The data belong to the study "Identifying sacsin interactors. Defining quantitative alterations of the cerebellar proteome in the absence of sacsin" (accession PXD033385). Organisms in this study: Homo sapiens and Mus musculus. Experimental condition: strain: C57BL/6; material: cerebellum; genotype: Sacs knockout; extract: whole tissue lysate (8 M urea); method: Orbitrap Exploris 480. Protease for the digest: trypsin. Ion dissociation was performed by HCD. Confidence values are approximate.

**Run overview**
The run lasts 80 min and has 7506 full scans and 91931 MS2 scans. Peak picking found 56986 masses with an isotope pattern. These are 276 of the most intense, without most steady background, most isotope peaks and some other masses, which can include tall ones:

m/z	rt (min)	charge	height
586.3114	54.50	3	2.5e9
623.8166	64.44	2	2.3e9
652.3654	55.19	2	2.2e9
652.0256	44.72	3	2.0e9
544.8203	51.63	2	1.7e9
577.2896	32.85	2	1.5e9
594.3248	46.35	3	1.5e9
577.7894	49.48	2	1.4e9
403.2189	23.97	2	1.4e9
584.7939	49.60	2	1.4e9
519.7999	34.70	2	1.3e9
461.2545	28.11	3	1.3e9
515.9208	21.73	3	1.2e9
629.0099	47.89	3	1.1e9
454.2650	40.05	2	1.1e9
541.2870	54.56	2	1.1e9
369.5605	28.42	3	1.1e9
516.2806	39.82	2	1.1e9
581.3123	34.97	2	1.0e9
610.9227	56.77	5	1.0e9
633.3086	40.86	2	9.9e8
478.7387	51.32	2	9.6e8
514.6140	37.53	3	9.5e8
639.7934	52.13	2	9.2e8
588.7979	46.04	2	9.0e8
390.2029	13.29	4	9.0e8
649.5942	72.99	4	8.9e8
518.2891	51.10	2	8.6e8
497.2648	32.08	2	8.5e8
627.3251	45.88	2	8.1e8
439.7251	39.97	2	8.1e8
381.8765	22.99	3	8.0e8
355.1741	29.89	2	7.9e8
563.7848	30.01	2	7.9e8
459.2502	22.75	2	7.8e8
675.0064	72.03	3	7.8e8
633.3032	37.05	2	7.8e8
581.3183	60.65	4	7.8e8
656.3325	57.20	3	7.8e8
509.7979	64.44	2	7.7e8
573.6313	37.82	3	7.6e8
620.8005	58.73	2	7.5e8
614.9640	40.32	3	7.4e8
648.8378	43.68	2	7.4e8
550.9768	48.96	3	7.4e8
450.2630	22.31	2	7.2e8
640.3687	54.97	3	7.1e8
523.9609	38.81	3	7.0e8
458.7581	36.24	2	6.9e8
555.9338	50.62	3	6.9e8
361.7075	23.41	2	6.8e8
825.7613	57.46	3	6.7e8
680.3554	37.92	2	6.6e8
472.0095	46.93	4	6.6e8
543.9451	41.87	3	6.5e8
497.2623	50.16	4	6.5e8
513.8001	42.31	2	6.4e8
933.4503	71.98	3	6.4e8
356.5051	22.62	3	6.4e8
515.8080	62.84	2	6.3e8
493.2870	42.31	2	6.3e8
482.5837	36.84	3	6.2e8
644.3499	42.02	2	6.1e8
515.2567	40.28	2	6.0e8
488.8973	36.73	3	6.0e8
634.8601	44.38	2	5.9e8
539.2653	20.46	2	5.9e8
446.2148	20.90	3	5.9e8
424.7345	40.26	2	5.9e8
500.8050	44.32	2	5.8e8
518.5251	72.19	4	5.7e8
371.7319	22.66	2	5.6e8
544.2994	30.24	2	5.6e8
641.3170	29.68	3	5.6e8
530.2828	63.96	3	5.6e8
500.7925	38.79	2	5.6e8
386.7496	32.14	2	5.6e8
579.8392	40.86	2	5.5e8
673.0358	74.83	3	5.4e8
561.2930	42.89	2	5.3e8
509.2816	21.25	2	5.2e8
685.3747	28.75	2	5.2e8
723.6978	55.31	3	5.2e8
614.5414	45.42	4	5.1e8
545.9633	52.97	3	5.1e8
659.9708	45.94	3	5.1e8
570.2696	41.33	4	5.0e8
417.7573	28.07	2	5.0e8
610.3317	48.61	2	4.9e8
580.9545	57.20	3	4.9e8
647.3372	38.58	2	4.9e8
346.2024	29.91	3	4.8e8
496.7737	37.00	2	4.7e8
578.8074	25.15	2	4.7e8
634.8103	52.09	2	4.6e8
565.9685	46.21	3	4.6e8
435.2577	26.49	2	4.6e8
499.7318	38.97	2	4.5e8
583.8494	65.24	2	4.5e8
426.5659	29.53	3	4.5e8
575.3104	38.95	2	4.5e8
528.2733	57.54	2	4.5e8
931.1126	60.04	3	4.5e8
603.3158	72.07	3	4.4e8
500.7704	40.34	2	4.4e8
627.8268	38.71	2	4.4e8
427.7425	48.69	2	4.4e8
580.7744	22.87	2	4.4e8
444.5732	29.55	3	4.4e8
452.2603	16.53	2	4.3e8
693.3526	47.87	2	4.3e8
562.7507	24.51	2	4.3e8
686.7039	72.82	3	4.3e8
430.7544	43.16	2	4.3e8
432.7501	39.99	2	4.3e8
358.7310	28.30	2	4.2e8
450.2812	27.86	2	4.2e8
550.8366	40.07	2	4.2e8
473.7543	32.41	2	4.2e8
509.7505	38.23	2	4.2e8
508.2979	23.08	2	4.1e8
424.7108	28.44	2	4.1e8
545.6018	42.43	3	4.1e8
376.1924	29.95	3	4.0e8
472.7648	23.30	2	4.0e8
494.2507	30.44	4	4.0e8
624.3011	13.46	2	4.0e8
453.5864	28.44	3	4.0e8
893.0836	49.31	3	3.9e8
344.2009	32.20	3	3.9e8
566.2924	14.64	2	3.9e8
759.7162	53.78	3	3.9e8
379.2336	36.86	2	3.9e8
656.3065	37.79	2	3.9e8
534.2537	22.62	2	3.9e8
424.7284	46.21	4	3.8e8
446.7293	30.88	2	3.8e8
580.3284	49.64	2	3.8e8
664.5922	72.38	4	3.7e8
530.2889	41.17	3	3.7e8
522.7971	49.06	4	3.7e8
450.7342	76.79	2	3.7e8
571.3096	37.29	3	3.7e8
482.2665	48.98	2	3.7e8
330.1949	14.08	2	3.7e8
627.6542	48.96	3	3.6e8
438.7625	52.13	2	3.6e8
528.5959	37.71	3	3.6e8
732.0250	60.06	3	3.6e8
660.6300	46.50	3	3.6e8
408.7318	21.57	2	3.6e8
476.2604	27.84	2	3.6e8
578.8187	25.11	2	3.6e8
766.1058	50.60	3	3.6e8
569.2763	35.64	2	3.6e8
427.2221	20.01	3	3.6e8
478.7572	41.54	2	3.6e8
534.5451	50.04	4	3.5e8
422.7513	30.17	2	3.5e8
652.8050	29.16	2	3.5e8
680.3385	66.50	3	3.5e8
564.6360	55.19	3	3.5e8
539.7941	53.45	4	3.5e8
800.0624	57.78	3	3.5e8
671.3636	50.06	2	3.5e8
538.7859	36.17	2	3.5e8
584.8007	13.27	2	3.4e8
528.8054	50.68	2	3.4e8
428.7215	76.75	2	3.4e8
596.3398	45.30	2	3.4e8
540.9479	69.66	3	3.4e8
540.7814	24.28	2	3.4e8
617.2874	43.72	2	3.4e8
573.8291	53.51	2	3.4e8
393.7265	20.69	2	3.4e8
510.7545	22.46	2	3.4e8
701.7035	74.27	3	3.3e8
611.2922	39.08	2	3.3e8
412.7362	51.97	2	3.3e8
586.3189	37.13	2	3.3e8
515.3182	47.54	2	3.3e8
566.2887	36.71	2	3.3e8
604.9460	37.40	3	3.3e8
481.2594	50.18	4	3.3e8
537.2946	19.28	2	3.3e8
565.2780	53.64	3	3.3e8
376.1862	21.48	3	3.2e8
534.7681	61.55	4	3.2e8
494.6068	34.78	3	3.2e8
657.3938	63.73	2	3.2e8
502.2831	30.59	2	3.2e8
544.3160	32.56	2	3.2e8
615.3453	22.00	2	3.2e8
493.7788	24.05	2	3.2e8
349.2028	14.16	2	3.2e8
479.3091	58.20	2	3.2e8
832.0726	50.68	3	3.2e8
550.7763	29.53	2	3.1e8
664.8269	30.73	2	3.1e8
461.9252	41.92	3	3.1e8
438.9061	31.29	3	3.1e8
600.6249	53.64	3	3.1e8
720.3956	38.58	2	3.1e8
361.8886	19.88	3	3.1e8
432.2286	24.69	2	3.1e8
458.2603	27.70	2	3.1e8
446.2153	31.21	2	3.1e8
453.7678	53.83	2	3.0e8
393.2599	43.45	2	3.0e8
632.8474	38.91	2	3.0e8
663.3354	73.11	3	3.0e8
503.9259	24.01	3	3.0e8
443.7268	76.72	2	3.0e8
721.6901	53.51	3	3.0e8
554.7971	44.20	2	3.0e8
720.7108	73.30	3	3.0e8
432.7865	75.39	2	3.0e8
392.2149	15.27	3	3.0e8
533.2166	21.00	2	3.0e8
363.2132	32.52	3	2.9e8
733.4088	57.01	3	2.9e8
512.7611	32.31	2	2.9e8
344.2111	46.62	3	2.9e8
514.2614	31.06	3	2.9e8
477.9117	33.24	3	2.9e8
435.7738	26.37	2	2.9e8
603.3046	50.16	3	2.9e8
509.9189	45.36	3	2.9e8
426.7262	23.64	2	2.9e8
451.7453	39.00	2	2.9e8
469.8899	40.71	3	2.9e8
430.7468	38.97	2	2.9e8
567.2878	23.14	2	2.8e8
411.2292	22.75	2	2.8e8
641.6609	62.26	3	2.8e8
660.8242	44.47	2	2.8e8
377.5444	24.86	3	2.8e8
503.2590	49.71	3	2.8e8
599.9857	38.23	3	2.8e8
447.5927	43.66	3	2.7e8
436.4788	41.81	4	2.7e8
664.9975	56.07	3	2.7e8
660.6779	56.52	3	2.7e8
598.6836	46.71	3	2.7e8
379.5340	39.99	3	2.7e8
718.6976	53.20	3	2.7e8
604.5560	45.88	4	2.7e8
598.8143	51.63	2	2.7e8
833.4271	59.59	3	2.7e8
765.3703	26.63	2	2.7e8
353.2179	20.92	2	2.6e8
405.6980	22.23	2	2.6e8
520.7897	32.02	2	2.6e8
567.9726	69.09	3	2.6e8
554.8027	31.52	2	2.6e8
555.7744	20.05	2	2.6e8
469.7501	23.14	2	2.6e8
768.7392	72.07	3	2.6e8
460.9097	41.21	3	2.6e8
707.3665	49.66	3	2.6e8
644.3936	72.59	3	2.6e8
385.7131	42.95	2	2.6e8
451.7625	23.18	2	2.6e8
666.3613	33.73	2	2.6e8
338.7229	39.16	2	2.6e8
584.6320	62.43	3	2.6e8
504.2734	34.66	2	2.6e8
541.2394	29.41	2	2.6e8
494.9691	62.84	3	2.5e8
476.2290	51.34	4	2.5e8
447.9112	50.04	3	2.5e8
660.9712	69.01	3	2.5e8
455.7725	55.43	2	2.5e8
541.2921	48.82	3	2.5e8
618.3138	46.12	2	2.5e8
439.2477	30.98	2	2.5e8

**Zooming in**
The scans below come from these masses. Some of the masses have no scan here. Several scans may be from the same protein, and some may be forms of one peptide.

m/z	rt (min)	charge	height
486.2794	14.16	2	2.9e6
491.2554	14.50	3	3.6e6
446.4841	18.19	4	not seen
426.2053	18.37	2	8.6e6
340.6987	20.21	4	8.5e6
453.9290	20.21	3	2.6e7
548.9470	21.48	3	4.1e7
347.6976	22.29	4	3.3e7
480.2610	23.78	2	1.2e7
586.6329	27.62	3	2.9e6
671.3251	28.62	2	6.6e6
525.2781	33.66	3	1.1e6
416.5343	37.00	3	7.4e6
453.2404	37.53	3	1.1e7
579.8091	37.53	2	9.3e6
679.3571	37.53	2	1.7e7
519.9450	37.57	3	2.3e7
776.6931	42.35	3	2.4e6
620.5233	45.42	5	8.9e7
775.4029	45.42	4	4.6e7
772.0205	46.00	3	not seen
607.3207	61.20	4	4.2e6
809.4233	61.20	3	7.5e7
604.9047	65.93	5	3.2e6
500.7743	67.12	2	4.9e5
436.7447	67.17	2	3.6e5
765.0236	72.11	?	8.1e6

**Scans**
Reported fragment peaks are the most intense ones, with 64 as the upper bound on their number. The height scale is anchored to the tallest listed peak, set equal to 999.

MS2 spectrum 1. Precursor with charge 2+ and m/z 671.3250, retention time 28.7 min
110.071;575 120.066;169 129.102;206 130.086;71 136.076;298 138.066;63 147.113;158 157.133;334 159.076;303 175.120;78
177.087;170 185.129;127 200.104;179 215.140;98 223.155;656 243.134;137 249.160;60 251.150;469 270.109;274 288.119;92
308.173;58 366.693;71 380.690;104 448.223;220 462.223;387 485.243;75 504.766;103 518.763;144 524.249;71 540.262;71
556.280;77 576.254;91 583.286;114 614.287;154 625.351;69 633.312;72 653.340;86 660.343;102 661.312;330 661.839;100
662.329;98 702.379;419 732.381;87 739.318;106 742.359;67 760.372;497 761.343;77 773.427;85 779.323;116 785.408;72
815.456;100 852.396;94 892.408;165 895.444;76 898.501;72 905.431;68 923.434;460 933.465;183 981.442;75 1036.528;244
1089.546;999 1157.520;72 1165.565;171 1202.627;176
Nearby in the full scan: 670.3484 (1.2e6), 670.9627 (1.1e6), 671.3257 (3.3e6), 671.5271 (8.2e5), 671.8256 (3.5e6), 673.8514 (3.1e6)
Peak labels: 120.066 y(1) +T, 177.087 y(2) +G, 1157.520 y(10), 185.129 b(2) +AL, 524.249 b(5) +SDH, 661.312 b(6) +H, 760.372 b(7) +V, 380.690 b(7)++, 923.434 b(8) +Y, 462.223 b(8)++, 1036.528 b(9) +L, 518.763 b(9)++, 1165.565 b(10) +E, 583.286 b(10)++, 159.076 y(2)-H2O, 288.119 y(3)-H2O, 742.359 b(7)-H2O, 905.431 b(8)-H2O, 157.133 a(2), 633.312 a(6), 732.381 a(7), 895.444 a(8), 662.329 parent-H2O++, 215.140 internal-LE-CO, 243.134 internal-LE, 110.071 H immonium, 136.076 Y immonium
Rank 1: ALSDHHVYLEGT (firm, 99%)
From: Fructose-bisphosphate aldolase C (Aldoc, P05063) (or a close relative)

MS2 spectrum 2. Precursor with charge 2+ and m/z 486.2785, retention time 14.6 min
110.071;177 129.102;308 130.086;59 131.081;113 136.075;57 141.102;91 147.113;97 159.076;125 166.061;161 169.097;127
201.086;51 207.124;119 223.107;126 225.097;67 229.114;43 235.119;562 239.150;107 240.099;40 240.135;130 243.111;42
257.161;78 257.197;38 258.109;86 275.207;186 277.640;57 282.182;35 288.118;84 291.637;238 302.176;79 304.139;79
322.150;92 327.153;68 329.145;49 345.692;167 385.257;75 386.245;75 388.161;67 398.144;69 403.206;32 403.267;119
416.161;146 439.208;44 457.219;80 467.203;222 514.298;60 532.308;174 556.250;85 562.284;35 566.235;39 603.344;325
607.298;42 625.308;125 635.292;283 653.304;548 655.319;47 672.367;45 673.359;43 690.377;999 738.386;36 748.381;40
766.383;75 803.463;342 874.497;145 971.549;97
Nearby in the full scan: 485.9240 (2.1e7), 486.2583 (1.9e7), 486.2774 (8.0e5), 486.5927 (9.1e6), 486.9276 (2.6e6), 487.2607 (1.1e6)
Peak labels: 147.113 y(1) +K, 275.207 y(2) +K, 403.267 y(3) +Q, 532.308 y(4) +E, 603.344 y(5) +A, 302.176 y(5)++, 690.377 y(6) +S, 345.692 y(6)++, 803.463 y(7) +L, 874.497 y(8) +A, 169.097 b(2) +PA, 282.182 b(3) +L, 129.102 y(1)-H2O, 130.086 y(1)-NH3, 257.197 y(2)-H2O, 385.257 y(3)-H2O, 514.298 y(4)-H2O, 672.367 y(6)-H2O, 141.102 a(2), 971.549 parent, 288.118 internal-SAE, 329.145 internal-AEQ
Rank 1: PALSAEQKK (firm, 99%)
From: Fructose-bisphosphate aldolase C (Aldoc, P05063)

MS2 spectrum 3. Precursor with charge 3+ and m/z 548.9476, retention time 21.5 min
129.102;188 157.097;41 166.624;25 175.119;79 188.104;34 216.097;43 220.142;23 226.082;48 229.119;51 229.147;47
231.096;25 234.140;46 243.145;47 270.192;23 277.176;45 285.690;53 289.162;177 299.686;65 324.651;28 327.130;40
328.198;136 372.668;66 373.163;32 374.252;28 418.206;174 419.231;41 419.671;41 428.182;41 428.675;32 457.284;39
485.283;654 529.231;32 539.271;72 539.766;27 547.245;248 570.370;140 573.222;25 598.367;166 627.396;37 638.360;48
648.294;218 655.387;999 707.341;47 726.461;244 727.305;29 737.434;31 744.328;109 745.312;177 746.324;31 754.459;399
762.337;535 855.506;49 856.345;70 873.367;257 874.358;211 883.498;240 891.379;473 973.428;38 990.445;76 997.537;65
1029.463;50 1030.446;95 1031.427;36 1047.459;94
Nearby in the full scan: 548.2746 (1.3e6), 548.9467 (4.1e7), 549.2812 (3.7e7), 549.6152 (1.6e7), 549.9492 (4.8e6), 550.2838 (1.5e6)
Peak labels: 175.119 y(1) +R, 289.162 y(2) +N, 418.206 y(3) +E, 547.245 y(4) +E, 648.294 y(5) +T, 324.651 y(5)++, 762.337 y(6) +N, 891.379 y(7) +E, 990.445 y(8) +V, 1047.459 y(9) +G, 270.192 b(2) +RL, 485.283 b(4) +SQ, 243.145 b(4)++, 598.367 b(5) +I, 299.686 b(5)++, 655.387 b(6) +G, 328.198 b(6)++, 754.459 b(7) +V, 883.498 b(8) +E, 997.537 b(9) +N, 529.231 y(4)-H2O, 744.328 y(6)-H2O, 745.312 y(6)-NH3, 372.668 y(6)-H2O++, 373.163 y(6)-NH3++, 873.367 y(7)-H2O, 874.358 y(7)-NH3, 973.428 y(8)-NH3, 1029.463 y(9)-H2O, 1030.446 y(9)-NH3, 234.140 b(4)-H2O++, 638.360 b(6)-NH3, 737.434 b(7)-NH3, 457.284 a(4), 570.370 a(5), 627.396 a(6), 726.461 a(7), 855.506 a(8), 129.102 internal-GV-CO, 157.097 internal-GV, 188.104 internal-SQ-CO, 216.097 internal-SQ, 229.119 internal-VE, 231.096 internal-TE
Rank 1: RLSQIGVENTEENR (firm, 99%)
From: Fructose-bisphosphate aldolase C (Aldoc, P05063)

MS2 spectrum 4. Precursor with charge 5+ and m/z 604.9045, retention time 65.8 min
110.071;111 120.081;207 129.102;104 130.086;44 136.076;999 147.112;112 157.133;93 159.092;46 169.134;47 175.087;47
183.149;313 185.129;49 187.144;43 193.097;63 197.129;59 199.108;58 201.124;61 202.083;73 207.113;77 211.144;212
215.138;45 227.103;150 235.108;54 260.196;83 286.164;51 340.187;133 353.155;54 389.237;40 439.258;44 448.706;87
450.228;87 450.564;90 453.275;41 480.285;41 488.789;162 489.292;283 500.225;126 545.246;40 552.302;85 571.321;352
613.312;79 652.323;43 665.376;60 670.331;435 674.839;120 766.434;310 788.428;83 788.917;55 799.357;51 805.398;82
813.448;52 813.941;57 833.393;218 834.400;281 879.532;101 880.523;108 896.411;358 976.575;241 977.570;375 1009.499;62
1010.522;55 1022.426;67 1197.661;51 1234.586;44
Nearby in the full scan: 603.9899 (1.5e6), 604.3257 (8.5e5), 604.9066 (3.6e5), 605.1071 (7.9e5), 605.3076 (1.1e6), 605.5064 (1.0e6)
Peak labels: 147.112 y(1) +K, 260.196 y(2) +L, 799.357 y(7), 896.411 y(8) +P, 448.706 y(8)++, 1009.499 y(9) +L, 674.839 y(12)++ +PEI, 450.228 y(12)+++, 235.108 b(2) +YA, 1022.426 b(9), 1234.586 b(11) +IV, 129.102 y(1)-H2O, 130.086 y(1)-NH3, 207.113 a(2), 340.187 internal-PEI, 110.071 H immonium, 136.076 Y immonium, 450.564 y(12)+++ isotope
Rank 1: YASIC(+57.02)QQNGIVPIVEPEILPDGDHDLK (good, 90%)
From: Fructose-bisphosphate aldolase C (Aldoc, P05063) (or a close relative)
Probably co-isolated: HSQFIGYPITLYLEK [z=3] - 353.155 b(3), 389.237 y(3), 500.225 b(4), 552.302 y(4), 613.312 b(5), 670.331 b(6), 766.434 y(6), 833.393 b(7), 976.575 y(8)

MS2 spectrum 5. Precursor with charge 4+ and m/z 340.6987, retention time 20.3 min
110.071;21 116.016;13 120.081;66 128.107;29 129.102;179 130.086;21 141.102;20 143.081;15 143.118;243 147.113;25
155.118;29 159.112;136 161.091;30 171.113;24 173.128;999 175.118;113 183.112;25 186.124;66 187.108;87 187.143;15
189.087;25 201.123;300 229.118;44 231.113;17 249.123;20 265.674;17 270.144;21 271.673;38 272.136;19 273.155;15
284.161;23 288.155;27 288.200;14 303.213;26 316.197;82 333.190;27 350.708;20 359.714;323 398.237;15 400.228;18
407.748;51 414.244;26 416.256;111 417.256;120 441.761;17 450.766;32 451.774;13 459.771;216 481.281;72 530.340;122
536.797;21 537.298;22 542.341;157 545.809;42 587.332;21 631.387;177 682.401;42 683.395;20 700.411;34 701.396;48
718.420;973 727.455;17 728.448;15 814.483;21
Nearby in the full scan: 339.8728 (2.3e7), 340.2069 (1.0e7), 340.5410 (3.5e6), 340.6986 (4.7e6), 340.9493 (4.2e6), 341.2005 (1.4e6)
Peak labels: 147.113 y(1) +K, 303.213 y(2) +R, 542.341 y(5) +PAA, 271.673 y(5)++, 727.455 y(7) +GK, 814.483 y(8) +S, 407.748 y(8)++, 481.281 y(9)++ +F, 545.809 y(10)++ +E, 171.113 b(2) +GI, 129.102 y(1)-H2O, 130.086 y(1)-NH3, 536.797 y(10)-H2O++, 143.118 a(2), 120.081 F immonium, 537.298 y(10)-H2O++ isotope
Rank 1: GIVEFSGKPAARK (good, 90%)
From: Non-POU domain-containing octamer-binding protein (Nono, Q99K48)

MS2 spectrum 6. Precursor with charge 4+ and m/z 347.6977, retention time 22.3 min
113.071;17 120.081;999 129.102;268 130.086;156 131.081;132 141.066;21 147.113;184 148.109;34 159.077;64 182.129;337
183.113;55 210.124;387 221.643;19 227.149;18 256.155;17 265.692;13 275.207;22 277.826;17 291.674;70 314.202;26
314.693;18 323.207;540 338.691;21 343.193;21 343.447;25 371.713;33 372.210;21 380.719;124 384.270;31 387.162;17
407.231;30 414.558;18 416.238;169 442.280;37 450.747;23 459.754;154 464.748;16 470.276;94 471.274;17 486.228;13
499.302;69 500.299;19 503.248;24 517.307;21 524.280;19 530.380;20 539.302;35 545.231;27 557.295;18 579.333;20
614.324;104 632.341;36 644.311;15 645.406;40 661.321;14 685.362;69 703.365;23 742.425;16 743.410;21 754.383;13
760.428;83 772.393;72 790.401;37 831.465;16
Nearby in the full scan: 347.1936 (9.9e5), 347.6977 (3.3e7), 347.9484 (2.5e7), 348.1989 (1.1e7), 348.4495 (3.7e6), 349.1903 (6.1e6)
Peak labels: 147.113 y(1) +K, 275.207 y(2) +K, 530.380 y(4) +RV, 265.692 y(4)++, 645.406 y(5) +D, 323.207 y(5)++, 760.428 y(6) +D, 380.719 y(6)++, 831.465 y(7) +A, 416.238 y(7)++, 277.826 y(7)+++, 450.747 y(8)++ +S(-18.01), 524.280 y(9)++ +F, 557.295 b(10)++, 414.558 b(11)+++ +K, 129.102 y(1)-H2O, 130.086 y(1)-NH3, 314.202 y(5)-H2O++, 314.693 y(5)-NH3++, 742.425 y(6)-H2O, 743.410 y(6)-NH3, 371.713 y(6)-H2O++, 372.210 y(6)-NH3++, 407.231 y(7)-H2O++, 210.124 b(2)-H2O, 470.276 b(4)-H2O, 539.302 b(5)-H2O, 343.193 parent-H2O++++, 113.071 internal-S(-18.01)A-CO, 141.066 internal-S(-18.01)A, 384.270 internal-RVK, 387.162 internal-DDR, 486.228 internal-DDRV, 120.081 F immonium, 343.447 parent-H2O++++ isotope
Rank 1: QVLFS(-18.01)ADDRVKK (good, 85%)
From: Fructose-bisphosphate aldolase C (Aldoc, P05063)

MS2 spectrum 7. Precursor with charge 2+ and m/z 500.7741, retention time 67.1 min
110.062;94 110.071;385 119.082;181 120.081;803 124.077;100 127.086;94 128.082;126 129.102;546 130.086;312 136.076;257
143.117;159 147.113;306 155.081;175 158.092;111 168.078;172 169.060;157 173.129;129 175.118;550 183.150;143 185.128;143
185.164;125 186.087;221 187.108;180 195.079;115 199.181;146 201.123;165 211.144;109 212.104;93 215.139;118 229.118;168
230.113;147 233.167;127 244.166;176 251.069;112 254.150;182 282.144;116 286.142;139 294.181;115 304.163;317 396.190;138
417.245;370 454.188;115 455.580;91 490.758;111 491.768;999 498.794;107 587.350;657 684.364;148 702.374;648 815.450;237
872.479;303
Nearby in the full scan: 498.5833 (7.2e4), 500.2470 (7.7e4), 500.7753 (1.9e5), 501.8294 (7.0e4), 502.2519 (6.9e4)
Peak labels: 175.118 y(1) +R, 304.163 y(2) +E, 417.245 y(3) +L, 587.350 y(5) +GL, 294.181 y(5)++, 702.374 y(6) +D, 815.450 y(7) +L, 872.479 y(8) +G, 186.087 b(2) +QG, 684.364 y(6)-H2O, 168.078 b(2)-H2O, 169.060 b(2)-NH3, 282.144 b(3)-NH3, 396.190 b(4)-H2O, 454.188 b(5)-NH3, 158.092 a(2), 491.768 parent-H2O++, 201.123 internal-LD-CO, 229.118 internal-LD, 286.142 internal-GLD
Rank 1: QGLDGLLER (firm, 99%)
From: Fructose-bisphosphate aldolase C (Aldoc, P05063)

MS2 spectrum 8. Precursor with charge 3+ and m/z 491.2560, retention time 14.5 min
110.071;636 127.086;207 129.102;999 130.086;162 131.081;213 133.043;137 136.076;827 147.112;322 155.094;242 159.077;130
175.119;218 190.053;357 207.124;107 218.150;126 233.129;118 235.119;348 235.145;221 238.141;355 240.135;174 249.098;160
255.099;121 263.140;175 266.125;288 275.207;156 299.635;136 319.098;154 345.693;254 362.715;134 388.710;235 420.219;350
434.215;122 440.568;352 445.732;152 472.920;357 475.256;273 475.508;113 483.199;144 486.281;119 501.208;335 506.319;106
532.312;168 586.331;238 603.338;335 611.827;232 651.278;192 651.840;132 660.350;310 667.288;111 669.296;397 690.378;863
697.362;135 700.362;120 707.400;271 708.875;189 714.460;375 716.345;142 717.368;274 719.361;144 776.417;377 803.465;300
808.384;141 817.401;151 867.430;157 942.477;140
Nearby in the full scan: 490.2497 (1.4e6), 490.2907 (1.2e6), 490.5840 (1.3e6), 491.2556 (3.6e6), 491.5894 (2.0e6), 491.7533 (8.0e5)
Peak labels: 147.112 y(1) +K, 275.207 y(2) +K, 532.312 y(4) +EQ, 603.338 y(5) +A, 690.378 y(6) +S, 345.693 y(6)++, 803.465 y(7) +L, 486.281 y(9)++ +PA, 501.208 b(4), 299.635 b(5)++ +P, 669.296 b(6) +A, 129.102 y(1)-H2O, 130.086 y(1)-NH3, 483.199 b(4)-H2O, 651.278 b(6)-H2O, 110.071 H immonium, 136.076 Y immonium
Rank 1: PH(+15.99)SYPALSAEQKK (speculative, 20%); P(+15.99)HSYPALSAEQKK (speculative, 15%)
From: Fructose-bisphosphate aldolase C (Aldoc, P05063), if the peptide is right

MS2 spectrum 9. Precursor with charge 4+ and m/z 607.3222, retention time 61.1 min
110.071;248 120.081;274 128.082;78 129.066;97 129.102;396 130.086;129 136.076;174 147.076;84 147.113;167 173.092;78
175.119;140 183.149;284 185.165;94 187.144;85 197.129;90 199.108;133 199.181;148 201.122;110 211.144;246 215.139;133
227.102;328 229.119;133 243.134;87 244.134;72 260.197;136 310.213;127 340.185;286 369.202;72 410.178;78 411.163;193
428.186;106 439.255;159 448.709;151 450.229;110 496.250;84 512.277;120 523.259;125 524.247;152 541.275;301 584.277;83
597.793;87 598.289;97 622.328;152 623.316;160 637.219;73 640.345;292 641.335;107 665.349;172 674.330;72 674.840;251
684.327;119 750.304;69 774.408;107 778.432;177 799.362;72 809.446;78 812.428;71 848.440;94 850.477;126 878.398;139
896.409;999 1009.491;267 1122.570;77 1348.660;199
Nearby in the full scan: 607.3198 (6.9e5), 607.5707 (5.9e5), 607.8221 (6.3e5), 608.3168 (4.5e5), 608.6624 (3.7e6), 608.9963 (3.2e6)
Relative to scan 4, this peptide measures about 594.23 Da lighter. Shared peaks include that scan's y(1), y(2), y(7), y(8), y(8)++, y(9), y(12)++ and y(12)+++. Moved by the same mass: scan 4's b(11) to 640.345 (b(6) here).
Peak labels: 147.113 y(1) +K, 260.197 y(2) +L, 512.277 y(4) +HD, 684.327 y(6) +GD, 799.362 y(7) +D, 896.409 y(8) +P, 448.709 y(8)++, 1009.491 y(9) +L, 1122.570 y(10) +I, 1348.660 y(12) +PE, 674.840 y(12)++, 450.229 y(12)+++, 428.186 b(4), 541.275 b(5) +I, 640.345 b(6) +V, 850.477 b(8) +PI, 129.102 y(1)-H2O, 130.086 y(1)-NH3, 878.398 y(8)-H2O, 496.250 y(9)-H2O++, 410.178 b(4)-H2O, 411.163 b(4)-NH3, 523.259 b(5)-H2O, 524.247 b(5)-NH3, 622.328 b(6)-H2O, 623.316 b(6)-NH3, 183.149 internal-PI-CO, 197.129 internal-VP, 199.108 internal-EP-CO, 201.122 internal-VE-CO, 211.144 internal-PI, 215.139 internal-EI-CO, 227.102 internal-EP, 229.119 internal-VE, 243.134 internal-EI, 310.213 internal-IVP, 340.185 internal-PEI, 439.255 internal-PIVE, 637.219 internal-PDGDHD, 665.349 internal-PIVEPE, 110.071 H immonium
Rank 1: QQNGIVPIVEPEILPDGDHDLK (good, 90%)
From: Fructose-bisphosphate aldolase C (Aldoc, P05063) (or a close relative)

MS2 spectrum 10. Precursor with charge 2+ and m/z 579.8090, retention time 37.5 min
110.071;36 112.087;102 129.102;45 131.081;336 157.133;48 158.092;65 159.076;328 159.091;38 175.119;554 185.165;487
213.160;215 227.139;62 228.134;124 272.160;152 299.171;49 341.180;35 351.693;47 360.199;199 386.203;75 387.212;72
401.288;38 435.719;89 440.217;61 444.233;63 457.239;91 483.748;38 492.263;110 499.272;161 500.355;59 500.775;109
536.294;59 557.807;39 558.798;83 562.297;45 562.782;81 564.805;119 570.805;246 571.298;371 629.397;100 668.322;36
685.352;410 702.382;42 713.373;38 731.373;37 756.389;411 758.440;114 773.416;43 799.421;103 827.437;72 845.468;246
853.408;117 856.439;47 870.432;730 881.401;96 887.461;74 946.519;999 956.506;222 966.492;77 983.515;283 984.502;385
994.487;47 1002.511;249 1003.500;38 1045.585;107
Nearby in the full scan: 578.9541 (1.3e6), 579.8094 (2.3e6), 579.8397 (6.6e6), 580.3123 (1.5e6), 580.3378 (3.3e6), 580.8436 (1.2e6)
Peak labels: 175.119 y(1) +R, 360.199 y(3) +GQ, 702.382 y(5) +WR, 351.693 y(5)++, 773.416 y(6) +A, 387.212 y(6)++, 887.461 y(7) +N, 444.233 y(7)++, 500.775 y(8)++ +L, 536.294 y(9)++ +A, 159.076 b(2) +SA, 272.160 b(3) +L, 386.203 b(4) +N, 457.239 b(5) +A, 799.421 b(7) +WR, 856.439 b(8) +G, 984.502 b(9) +Q, 158.092 y(1)-NH3, 499.272 y(4)-NH3, 685.352 y(5)-NH3, 756.389 y(6)-NH3, 870.432 y(7)-NH3, 435.719 y(7)-NH3++, 983.515 y(8)-NH3, 492.263 y(8)-NH3++, 440.217 b(5)-NH3, 966.492 b(9)-H2O, 483.748 b(9)-H2O++, 131.081 a(2), 956.506 a(9), 570.805 parent-H2O++, 571.298 parent-NH3++, 228.134 internal-LN, 299.171 internal-ALN, 112.087 R-NH3 immonium, 159.091 W immonium
Rank 1: SALNAWRGQR (firm, 99%)
From: Fructose-bisphosphate aldolase C (Aldoc, P05063)

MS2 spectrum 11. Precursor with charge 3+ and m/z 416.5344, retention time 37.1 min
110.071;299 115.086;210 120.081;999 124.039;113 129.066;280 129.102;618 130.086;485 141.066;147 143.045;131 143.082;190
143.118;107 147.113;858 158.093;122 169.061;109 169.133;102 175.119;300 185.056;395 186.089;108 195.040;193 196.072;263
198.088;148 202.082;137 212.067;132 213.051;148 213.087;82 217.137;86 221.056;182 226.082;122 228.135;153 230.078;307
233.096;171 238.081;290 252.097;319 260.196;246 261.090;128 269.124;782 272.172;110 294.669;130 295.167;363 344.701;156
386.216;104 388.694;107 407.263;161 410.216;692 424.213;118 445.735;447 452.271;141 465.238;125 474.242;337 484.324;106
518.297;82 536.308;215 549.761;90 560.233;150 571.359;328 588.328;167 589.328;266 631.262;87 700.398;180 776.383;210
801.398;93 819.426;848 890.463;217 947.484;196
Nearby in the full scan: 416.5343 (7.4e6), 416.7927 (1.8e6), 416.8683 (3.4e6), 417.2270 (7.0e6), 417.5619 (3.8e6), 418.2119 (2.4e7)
Peak labels: 147.113 y(1) +K, 260.196 y(2) +I, 407.263 y(3) +F, 536.308 y(4) +E, 819.426 y(7) +AT(-18.01)E, 410.216 y(7)++, 890.463 y(8) +A, 445.735 y(8)++, 947.484 y(9) +G, 474.242 y(9)++, 230.078 b(2) +DN, 129.102 y(1)-H2O, 130.086 y(1)-NH3, 518.297 y(4)-H2O, 465.238 y(9)-H2O++, 212.067 b(2)-H2O, 213.051 b(2)-NH3, 202.082 a(2), 115.086 internal-AA-CO, 129.066 internal-AG, 143.082 internal-AA, 158.093 internal-NA-CO, 186.089 internal-NA, 213.087 internal-T(-18.01)E, 120.081 F immonium
Rank 1: DNAGAAT(-18.01)EEFIK (fair, 65%); DNAGAATE(-18.01)EFIK (speculative, 20%)
From: Fructose-bisphosphate aldolase C (Aldoc, P05063)

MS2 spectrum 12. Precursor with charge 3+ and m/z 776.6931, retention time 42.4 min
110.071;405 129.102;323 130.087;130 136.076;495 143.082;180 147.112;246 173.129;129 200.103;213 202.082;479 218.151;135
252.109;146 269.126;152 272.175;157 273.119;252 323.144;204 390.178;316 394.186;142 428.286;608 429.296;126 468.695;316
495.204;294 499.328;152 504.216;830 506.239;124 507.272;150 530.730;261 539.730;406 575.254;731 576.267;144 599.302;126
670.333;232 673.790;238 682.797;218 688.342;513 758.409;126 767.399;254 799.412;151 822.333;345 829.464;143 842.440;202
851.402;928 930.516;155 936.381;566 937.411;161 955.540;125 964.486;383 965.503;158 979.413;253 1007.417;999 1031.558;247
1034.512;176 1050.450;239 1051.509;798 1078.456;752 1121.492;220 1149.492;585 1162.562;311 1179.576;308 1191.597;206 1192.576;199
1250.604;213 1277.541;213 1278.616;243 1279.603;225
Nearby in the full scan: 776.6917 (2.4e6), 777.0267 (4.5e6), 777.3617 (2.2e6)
Peak labels: 390.178 y(3) +HAY, 504.216 y(4) +N, 575.254 y(5) +A, 688.342 y(6) +I, 851.402 y(7) +Y, 964.486 y(8) +L, 1051.509 y(9) +S, 1179.576 y(10) +Q, 1250.604 y(11) +A, 506.239 b(4), 822.333 b(8), 936.381 b(10) +GG, 468.695 b(10)++, 1007.417 b(11) +A, 1078.456 b(12) +A, 539.730 b(12)++, 1149.492 b(13) +A, 1277.541 b(14) +Q, 682.797 b(15)++ +S, 1034.512 y(9)-NH3, 1162.562 y(10)-NH3, 495.204 b(11)-H2O++, 530.730 b(12)-H2O++, 673.790 b(15)-H2O++, 979.413 a(11), 1050.450 a(12), 1121.492 a(13), 143.082 internal-AA, 200.103 internal-AQ, 202.082 internal-GSG, 252.109 internal-NH, 323.144 internal-ANH, 110.071 H immonium, 136.076 Y immonium
Rank 1: GRYEGSGDGGAAAQSLYIANHAY (firm, 99%)
From: Fructose-bisphosphate aldolase C (Aldoc, P05063)

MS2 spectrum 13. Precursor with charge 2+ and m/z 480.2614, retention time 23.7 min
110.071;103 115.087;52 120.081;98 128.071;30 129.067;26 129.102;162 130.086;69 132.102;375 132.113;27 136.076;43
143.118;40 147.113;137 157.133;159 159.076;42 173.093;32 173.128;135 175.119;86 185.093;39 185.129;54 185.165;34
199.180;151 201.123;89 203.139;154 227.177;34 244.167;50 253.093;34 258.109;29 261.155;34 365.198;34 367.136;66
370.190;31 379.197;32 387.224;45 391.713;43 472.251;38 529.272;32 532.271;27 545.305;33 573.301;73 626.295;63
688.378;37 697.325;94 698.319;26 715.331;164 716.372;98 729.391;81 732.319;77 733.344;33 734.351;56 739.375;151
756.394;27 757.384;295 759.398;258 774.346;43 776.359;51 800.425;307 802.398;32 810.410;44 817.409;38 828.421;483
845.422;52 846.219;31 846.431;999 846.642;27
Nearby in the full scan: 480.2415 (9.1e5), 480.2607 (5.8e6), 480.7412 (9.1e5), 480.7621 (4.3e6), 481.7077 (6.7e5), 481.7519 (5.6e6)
Peak labels: 132.102 y(1) +L, 203.139 y(2) +A, 387.224 y(4) +PS, 759.398 y(7) +DRT, 846.431 y(8) +S, 201.123 b(2) +IS, 472.251 b(4) +DR, 573.301 b(5) +T, 757.384 b(7) +PS, 379.197 b(7)++, 828.421 b(8) +A, 185.129 y(2)-H2O, 739.375 b(7)-H2O, 370.190 b(7)-H2O++, 810.410 b(8)-H2O, 173.128 a(2), 545.305 a(5), 729.391 a(7), 800.425 a(8), 159.076 internal-SA, 185.093 internal-PS
Rank 1: ISDRTPSAL (firm, 99%)
From: Fructose-bisphosphate aldolase C (Aldoc, P05063)

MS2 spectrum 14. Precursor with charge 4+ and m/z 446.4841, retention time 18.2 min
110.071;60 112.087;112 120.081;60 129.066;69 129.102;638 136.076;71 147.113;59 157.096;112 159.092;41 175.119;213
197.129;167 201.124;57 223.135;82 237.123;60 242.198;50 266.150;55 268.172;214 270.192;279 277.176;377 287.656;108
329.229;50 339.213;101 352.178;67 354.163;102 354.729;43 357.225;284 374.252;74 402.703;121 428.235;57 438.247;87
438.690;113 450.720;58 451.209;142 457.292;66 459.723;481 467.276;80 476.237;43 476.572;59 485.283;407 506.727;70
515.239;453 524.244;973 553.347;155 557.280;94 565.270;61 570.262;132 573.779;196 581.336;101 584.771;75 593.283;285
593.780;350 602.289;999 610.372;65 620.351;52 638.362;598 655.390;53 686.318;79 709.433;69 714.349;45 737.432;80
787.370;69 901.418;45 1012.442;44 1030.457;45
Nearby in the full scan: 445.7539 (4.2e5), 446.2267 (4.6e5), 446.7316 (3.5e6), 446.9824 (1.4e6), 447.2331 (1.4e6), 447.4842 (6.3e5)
Peak labels: nothing assigned
Rank 1: unidentified

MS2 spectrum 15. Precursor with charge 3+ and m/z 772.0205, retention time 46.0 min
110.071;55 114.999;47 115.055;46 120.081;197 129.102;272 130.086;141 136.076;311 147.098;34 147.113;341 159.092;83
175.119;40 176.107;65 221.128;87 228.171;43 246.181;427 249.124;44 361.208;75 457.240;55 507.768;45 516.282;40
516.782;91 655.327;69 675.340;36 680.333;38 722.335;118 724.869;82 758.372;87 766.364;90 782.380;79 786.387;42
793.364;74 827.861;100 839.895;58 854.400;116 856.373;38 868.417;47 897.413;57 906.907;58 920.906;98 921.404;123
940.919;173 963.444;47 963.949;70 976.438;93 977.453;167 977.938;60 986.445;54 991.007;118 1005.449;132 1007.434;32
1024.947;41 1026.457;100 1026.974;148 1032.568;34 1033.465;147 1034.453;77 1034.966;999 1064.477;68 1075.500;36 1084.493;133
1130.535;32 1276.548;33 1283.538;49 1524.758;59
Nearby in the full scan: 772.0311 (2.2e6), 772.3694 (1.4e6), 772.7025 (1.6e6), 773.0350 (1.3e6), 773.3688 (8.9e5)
Peak labels: 175.119 y(1) +R, 1032.568 y(8), 516.782 y(8)++, 675.340 y(11)++ +AMD, 724.869 y(12)++ +V, 782.380 y(13)++ +D, 839.895 y(14)++ +D, 897.413 y(15)++ +D, 940.919 y(16)++ +S, 976.438 y(17)++ +A, 1033.465 y(18)++ +N, 249.124 b(2) +FT, 507.768 y(8)-H2O++, 1024.947 y(18)-NH3++, 221.128 a(2), 120.081 F immonium
Rank 1: FTNASDDDVAMDEPSLQFRR (firm, 99%)
From: FERM domain-containing protein 8 (Frmd8, Q3UFK8)

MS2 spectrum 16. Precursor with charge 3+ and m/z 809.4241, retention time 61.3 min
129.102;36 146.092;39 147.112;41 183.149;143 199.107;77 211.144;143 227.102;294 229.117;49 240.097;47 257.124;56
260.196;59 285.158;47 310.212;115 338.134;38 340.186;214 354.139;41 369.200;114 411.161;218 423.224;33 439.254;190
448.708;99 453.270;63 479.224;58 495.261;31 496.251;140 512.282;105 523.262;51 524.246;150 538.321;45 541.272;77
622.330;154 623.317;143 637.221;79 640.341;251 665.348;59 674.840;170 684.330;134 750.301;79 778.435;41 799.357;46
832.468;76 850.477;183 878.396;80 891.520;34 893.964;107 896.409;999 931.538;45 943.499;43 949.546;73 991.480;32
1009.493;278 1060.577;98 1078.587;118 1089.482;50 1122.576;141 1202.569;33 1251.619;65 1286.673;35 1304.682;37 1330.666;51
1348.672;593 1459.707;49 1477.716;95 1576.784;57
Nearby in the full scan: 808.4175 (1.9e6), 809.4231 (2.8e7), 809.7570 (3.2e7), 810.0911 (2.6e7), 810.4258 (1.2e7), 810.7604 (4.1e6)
Same neutral mass as scan 9, in a different charge state and at about the same time. Shared peaks include that scan's y(6), y(7), y(8), y(8)++, y(9), y(10), y(12) and y(12)++.
Peak labels: 147.112 y(1) +K, 260.196 y(2) +L, 512.282 y(4) +HD, 684.330 y(6) +GD, 799.357 y(7) +D, 896.409 y(8) +P, 448.708 y(8)++, 1009.493 y(9) +L, 1122.576 y(10) +I, 1251.619 y(11) +E, 1348.672 y(12) +P, 674.840 y(12)++, 1477.716 y(13) +E, 1576.784 y(14) +V, 893.964 y(16)++ +PI, 943.499 y(17)++ +V, 257.124 b(2) +QQ, 541.272 b(5) +NGI, 640.341 b(6) +V, 850.477 b(8) +PI, 949.546 b(9) +V, 1078.587 b(10) +E, 1304.682 b(12) +PE, 129.102 y(1)-H2O, 878.396 y(8)-H2O, 991.480 y(9)-H2O, 1330.666 y(12)-H2O, 1459.707 y(13)-H2O, 240.097 b(2)-NH3, 354.139 b(3)-NH3, 411.161 b(4)-NH3, 523.262 b(5)-H2O, 524.246 b(5)-NH3, 622.330 b(6)-H2O, 623.317 b(6)-NH3, 832.468 b(8)-H2O, 931.538 b(9)-H2O, 1060.577 b(10)-H2O, 1286.673 b(12)-H2O, 183.149 internal-PI-CO, 199.107 internal-EP-CO, 211.144 internal-PI, 227.102 internal-EP, 229.117 internal-VE, 310.212 internal-IVP, 340.186 internal-PEI, 439.254 internal-PIVE, 453.270 internal-PEIL, 637.221 internal-PDGDHD, 665.348 internal-PIVEPE
Rank 1: QQNGIVPIVEPEILPDGDHDLK (firm, 99%)
From: Fructose-bisphosphate aldolase C (Aldoc, P05063) (or a close relative)

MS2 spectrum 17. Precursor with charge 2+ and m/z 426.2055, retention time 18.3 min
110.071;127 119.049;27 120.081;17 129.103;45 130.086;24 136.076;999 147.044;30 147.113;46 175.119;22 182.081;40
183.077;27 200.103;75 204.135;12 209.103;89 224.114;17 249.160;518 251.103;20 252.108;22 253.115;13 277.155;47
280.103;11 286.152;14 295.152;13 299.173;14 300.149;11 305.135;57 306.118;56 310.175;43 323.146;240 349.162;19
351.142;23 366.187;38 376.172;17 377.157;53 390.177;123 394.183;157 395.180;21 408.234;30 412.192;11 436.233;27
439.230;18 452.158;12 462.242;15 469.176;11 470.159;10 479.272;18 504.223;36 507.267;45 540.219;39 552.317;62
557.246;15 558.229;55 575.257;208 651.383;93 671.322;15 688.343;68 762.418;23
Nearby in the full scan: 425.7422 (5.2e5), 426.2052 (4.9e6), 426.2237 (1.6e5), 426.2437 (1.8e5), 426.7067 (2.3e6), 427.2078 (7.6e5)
Compared with scan 12, the neutral mass is about 1476.66 Da lighter. Shared peaks include that scan's y(3), y(4), y(5) and y(6).
Peak labels: 182.081 y(1) +Y, 253.115 y(2) +A, 390.177 y(3) +H, 504.223 y(4) +N, 575.257 y(5) +A, 688.343 y(6) +I, 277.155 b(2) +YI, 300.149 b(5)++ +ANH, 558.229 y(5)-NH3, 671.322 y(6)-NH3, 249.160 a(2), 209.103 internal-HA, 224.114 internal-NH-CO, 252.108 internal-NH, 299.173 internal-IAN, 323.146 internal-ANH, 394.183 internal-ANHA, 436.233 internal-IANH, 110.071 H immonium, 136.076 Y immonium
Rank 1: YIANHAY (firm, 99%)
From: Fructose-bisphosphate aldolase C (Aldoc, P05063)

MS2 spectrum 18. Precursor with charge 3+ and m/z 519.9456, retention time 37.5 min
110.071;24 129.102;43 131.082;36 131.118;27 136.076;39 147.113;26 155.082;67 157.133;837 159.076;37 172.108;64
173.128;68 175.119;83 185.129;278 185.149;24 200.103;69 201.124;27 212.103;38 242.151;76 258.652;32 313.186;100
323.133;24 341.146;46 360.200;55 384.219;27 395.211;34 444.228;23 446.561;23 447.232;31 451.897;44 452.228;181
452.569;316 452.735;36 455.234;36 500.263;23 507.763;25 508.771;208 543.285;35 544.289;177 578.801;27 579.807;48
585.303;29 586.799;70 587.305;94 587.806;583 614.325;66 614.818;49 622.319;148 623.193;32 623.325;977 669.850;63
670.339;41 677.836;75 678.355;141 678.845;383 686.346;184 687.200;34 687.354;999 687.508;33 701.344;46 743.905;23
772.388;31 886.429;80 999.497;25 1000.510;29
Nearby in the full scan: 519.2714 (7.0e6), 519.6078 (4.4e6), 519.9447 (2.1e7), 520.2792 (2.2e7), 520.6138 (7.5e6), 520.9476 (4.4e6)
Peak labels: 175.119 y(1) +R, 360.200 y(3) +GQ, 258.652 y(4)++ +R, 395.211 y(6)++ +AW(+15.99), 452.228 y(7)++ +N, 508.771 y(8)++ +L, 544.289 y(9)++ +A, 587.806 y(10)++ +S, 623.325 y(11)++ +A, 687.354 y(12)++ +Q, 743.905 y(13)++ +L, 185.129 b(2) +AL, 313.186 b(3) +Q, 384.219 b(4) +A, 701.344 y(5)-NH3, 772.388 y(6)-NH3, 886.429 y(7)-NH3, 999.497 y(8)-NH3, 500.263 y(8)-NH3++, 578.801 y(10)-H2O++, 614.325 y(11)-H2O++, 614.818 y(11)-NH3++, 678.355 y(12)-H2O++, 678.845 y(12)-NH3++, 157.133 a(2), 131.082 internal-AS-CO, 159.076 internal-AS, 172.108 internal-QA-CO, 200.103 internal-QA, 242.151 internal-LQ
Rank 1: ALQASALNAW(+15.99)RGQR (fair, 75%)
From: Fructose-bisphosphate aldolase C (Aldoc, P05063), if the peptide is right

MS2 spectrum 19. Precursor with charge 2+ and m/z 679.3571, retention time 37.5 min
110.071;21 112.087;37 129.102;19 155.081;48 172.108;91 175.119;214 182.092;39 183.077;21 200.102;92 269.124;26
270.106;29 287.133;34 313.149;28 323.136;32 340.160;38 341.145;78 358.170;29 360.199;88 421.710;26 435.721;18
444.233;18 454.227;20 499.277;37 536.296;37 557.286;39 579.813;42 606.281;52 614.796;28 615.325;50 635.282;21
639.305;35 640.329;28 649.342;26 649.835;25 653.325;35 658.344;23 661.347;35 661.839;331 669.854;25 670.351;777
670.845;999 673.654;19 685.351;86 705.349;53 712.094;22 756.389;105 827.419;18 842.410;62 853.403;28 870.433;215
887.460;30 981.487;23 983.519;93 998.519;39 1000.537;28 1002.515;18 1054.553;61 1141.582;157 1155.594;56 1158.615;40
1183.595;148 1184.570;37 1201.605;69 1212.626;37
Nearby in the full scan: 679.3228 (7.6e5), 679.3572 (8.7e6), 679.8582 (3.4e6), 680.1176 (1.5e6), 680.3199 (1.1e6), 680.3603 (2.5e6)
Relative to scan 10, this peptide measures about 199.10 Da heavier. The two peak together, so the shorter may have broken off the longer in the ion source. Shared peaks include scan 10's y(1), y(3), y(7), y(7)++ and y(9)++. Shifted by that mass: scan 10's b(2) to 358.170 (b(4) here), b(7) to 998.519 (b(9) here), b(9) to 1183.595 (b(11) here).
Peak labels: 175.119 y(1) +R, 360.199 y(3) +GQ, 887.460 y(7), 444.233 y(7)++, 1000.537 y(8) +L, 536.296 y(9)++ +A, 1158.615 y(10) +S, 579.813 y(10)++, 615.325 y(11)++ +A, 200.102 b(2) +QA, 287.133 b(3) +S, 358.170 b(4) +A, 842.410 b(8), 998.519 b(9) +R, 1183.595 b(11) +GQ, 499.277 y(4)-NH3, 685.351 y(5)-NH3, 756.389 y(6)-NH3, 870.433 y(7)-NH3, 435.721 y(7)-NH3++, 983.519 y(8)-NH3, 1054.553 y(9)-NH3, 1141.582 y(10)-NH3, 1212.626 y(11)-NH3, 182.092 b(2)-H2O, 183.077 b(2)-NH3, 269.124 b(3)-H2O, 270.106 b(3)-NH3, 340.160 b(4)-H2O, 341.145 b(4)-NH3, 454.227 b(5)-NH3, 639.305 b(7)-NH3, 981.487 b(9)-NH3, 172.108 a(2), 1155.594 a(11), 670.351 parent-H2O++, 670.845 parent-NH3++, 112.087 R-NH3 immonium
Rank 1: QASALNAWRGQR (firm, 99%)
From: Fructose-bisphosphate aldolase C (Aldoc, P05063)

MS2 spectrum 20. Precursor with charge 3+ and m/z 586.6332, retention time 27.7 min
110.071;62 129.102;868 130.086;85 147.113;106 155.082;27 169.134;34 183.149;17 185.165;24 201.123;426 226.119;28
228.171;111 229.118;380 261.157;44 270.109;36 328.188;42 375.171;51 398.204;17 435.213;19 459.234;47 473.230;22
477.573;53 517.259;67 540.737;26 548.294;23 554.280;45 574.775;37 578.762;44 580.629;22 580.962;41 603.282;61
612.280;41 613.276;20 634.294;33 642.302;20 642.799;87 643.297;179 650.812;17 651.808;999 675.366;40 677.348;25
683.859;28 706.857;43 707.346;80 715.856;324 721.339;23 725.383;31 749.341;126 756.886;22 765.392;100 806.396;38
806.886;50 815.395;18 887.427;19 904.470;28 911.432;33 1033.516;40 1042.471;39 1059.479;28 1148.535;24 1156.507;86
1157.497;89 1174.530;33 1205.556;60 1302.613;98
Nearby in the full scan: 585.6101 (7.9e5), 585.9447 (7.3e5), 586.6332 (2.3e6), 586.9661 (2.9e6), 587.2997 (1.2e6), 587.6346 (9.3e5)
Peak labels: 147.113 y(1) +K, 261.157 y(2) +N, 677.348 y(5) +REM, 904.470 y(7) +NL, 1033.516 y(8) +E, 517.259 y(8)++, 1148.535 y(9) +D, 574.775 y(9)++, 1205.556 y(10) +G, 603.282 y(10)++, 1302.613 y(11) +P, 651.808 y(11)++, 715.856 y(12)++ +K, 477.573 y(12)+++, 765.392 y(13)++ +V, 548.294 y(14)+++ +L, 229.118 b(2) +DL, 328.188 b(3) +V, 725.383 b(7), 683.859 b(12)++, 806.396 b(14)++ +MN, 129.102 y(1)-H2O, 130.086 y(1)-NH3, 375.171 y(3)-NH3, 887.427 y(7)-NH3, 642.799 y(11)-H2O++, 643.297 y(11)-NH3++, 706.857 y(12)-H2O++, 707.346 y(12)-NH3++, 756.886 y(13)-NH3++, 201.123 a(2), 580.629 parent-H2O+++, 580.962 parent-NH3+++, 155.082 internal-PG, 228.171 internal-VK, 270.109 internal-PGD, 398.204 internal-KPGD
Rank 1: DLVKPGDENLREMNK (firm, 99%)
From: GRIP1-associated protein 1 (Gripap1, Q8VD04)

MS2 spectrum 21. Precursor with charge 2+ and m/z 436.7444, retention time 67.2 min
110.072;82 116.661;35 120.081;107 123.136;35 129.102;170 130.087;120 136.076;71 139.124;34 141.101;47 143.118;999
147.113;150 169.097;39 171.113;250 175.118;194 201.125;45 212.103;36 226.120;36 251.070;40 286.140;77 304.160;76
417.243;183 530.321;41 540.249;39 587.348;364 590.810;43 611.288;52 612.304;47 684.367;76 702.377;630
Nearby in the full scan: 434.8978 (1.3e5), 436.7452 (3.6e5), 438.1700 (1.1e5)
Against scan 7, the neutral mass is about 128.06 Da lighter. Recurring here: that scan's y(1), y(2), y(3), y(5) and y(6).
Peak labels: 175.118 y(1) +R, 304.160 y(2) +E, 417.243 y(3) +L, 530.321 y(4) +L, 587.348 y(5) +G, 702.377 y(6) +D, 171.113 b(2) +GL, 286.140 b(3) +D, 684.367 y(6)-H2O, 143.118 a(2)
Rank 1: GLDGLLER (firm, 99%)
From: Fructose-bisphosphate aldolase C (Aldoc, P05063)

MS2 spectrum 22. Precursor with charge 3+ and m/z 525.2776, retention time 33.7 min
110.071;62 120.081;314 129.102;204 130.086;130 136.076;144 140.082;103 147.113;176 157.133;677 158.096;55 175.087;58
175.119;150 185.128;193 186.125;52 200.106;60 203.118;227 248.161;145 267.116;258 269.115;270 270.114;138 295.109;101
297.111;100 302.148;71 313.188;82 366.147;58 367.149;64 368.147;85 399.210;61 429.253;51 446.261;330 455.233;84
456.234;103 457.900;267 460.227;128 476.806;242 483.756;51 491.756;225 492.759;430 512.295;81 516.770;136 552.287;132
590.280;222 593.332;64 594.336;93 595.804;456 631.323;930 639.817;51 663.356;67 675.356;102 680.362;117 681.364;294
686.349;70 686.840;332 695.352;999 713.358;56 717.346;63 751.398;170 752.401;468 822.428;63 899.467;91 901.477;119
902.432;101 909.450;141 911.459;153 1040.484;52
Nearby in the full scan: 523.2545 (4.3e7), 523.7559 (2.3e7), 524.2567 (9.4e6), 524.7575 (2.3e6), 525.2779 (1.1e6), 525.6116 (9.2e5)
Peak labels: 175.119 y(1) +R, 460.227 y(7)++, 516.770 y(8)++ +L, 552.287 y(9)++ +A, 595.804 y(10)++ +S, 631.323 y(11)++ +A, 695.352 y(12)++ +Q, 185.128 b(2) +AL, 313.188 b(3) +Q, 717.346 y(5)-NH3, 686.349 y(12)-H2O++, 686.840 y(12)-NH3++, 157.133 a(2)
Rank 1: ALQASALNAW(+31.99)RGQR (good, 85%)
From: Fructose-bisphosphate aldolase C (Aldoc, P05063)

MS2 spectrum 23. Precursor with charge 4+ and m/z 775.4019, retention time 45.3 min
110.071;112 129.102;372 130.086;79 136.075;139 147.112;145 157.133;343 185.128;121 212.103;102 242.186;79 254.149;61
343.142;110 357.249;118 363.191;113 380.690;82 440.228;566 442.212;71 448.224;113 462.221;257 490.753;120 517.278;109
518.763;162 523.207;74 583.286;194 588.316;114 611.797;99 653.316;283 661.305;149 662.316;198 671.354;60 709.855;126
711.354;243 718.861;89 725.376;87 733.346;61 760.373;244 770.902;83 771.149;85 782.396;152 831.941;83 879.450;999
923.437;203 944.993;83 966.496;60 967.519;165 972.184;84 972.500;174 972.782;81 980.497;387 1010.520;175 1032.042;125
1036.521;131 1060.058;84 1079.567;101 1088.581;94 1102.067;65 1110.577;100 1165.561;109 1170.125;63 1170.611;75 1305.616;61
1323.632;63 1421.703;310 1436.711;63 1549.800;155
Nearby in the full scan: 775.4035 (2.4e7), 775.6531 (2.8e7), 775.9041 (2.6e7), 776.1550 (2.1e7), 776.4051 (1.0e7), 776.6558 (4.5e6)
Against scan 1, the neutral mass is about 1756.94 Da heavier. Shared peaks include that scan's b(7), b(7)++, b(8), b(8)++, b(9), b(9)++, b(10) and b(10)++.
Peak labels: 147.112 y(1) +K, 357.249 y(3) +PI, 517.278 y(4) +C(+57.02), 588.316 y(5) +A, 725.376 y(6) +H, 363.191 y(6)++, 782.396 y(7) +G, 879.450 y(8) +P, 440.228 y(8)++, 980.497 y(9) +T, 490.753 y(9)++, 1079.567 y(10) +V, 1421.703 y(13) +PNM, 711.354 y(13)++, 831.941 y(15)++ +LK, 967.519 y(18)++ +GTL, 1032.042 y(19)++ +E, 1088.581 y(20)++ +L, 1170.125 y(21)++ +Y, 185.128 b(2) +AL, 661.305 b(6), 760.373 b(7) +V, 380.690 b(7)++, 923.437 b(8) +Y, 462.221 b(8)++, 1036.521 b(9) +L, 518.763 b(9)++, 1165.561 b(10) +E, 583.286 b(10)++, 611.797 b(11)++ +G, 1323.632 b(12) +T, 662.316 b(12)++, 1436.711 b(13) +L, 718.861 b(13)++, 1549.800 b(14) +L, 944.993 b(17)++ +KPN, 1010.520 b(18)++ +M, 1060.058 b(19)++ +V, 1110.577 b(20)++ +T, 129.102 y(1)-H2O, 130.086 y(1)-NH3, 242.186 y(2)-H2O, 254.149 b(3)-H2O, 1305.616 b(12)-H2O, 653.316 b(12)-H2O++, 709.855 b(13)-H2O++, 1102.067 b(20)-NH3++, 157.133 a(2), 770.902 parent-H2O++++, 771.149 parent-NH3++++, 212.103 internal-PN, 343.142 internal-PNM, 442.212 internal-PNMV, 523.207 internal-PGHAC(+57.02), 110.071 H immonium, 136.075 Y immonium
Rank 1: ALSDHHVYLEGTLLKPNMVTPGHAC(+57.02)PIK (firm, 99%)
From: Fructose-bisphosphate aldolase C (Aldoc, P05063)

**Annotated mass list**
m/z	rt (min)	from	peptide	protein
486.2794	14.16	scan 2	PALSAEQKK	Aldoc
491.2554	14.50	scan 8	PH(+15.99)SYPALSAEQKK (only a guess)	Aldoc, if the peptide is right
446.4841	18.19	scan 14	unknown	-
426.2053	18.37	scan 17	YIANHAY	Aldoc
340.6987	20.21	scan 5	GIVEFSGKPAARK	Nono
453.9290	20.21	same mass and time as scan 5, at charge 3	GIVEFSGKPAARK	Nono
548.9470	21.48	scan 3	RLSQIGVENTEENR	Aldoc
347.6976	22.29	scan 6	QVLFS(-18.01)ADDRVKK	Aldoc
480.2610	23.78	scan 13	ISDRTPSAL	Aldoc
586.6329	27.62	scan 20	DLVKPGDENLREMNK	Gripap1
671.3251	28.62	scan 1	ALSDHHVYLEGT	Aldoc (or a close relative)
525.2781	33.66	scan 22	ALQASALNAW(+31.99)RGQR	Aldoc
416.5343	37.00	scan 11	DNAGAAT(-18.01)EEFIK (site uncertain)	Aldoc
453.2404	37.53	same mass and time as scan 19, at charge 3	QASALNAWRGQR	Aldoc
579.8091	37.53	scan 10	SALNAWRGQR	Aldoc
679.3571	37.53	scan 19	QASALNAWRGQR	Aldoc
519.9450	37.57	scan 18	ALQASALNAW(+15.99)RGQR (uncertain)	Aldoc, if the peptide is right
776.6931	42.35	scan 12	GRYEGSGDGGAAAQSLYIANHAY	Aldoc
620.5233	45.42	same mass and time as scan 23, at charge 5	ALSDHHVYLEGTLLKPNMVTPGHAC(+57.02)PIK	Aldoc
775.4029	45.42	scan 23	ALSDHHVYLEGTLLKPNMVTPGHAC(+57.02)PIK	Aldoc
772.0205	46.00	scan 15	FTNASDDDVAMDEPSLQFRR	Frmd8
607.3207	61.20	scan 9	QQNGIVPIVEPEILPDGDHDLK	Aldoc (or a close relative)
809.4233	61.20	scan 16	QQNGIVPIVEPEILPDGDHDLK	Aldoc (or a close relative)
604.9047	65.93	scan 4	YASIC(+57.02)QQNGIVPIVEPEILPDGDHDLK	Aldoc (or a close relative)
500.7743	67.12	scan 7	QGLDGLLER	Aldoc
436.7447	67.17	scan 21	GLDGLLER	Aldoc
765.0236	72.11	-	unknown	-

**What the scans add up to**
- Scans 1, 2, 3, 4, 6, 7, 9, 10, 11, 12, 13, 16, 17, 19, 21, 22 and 23: 16 peptides of Fructose-bisphosphate aldolase C (Aldoc, P05063). These scans cover residues 6-14, 43-56, 61-72, 126-134, 154-162, 174-200, 216-243, 305-330 and 341-363 of its 363 residues. 3 of the peptides could also come from a close relative. Scans 8 and 18 may belong here too.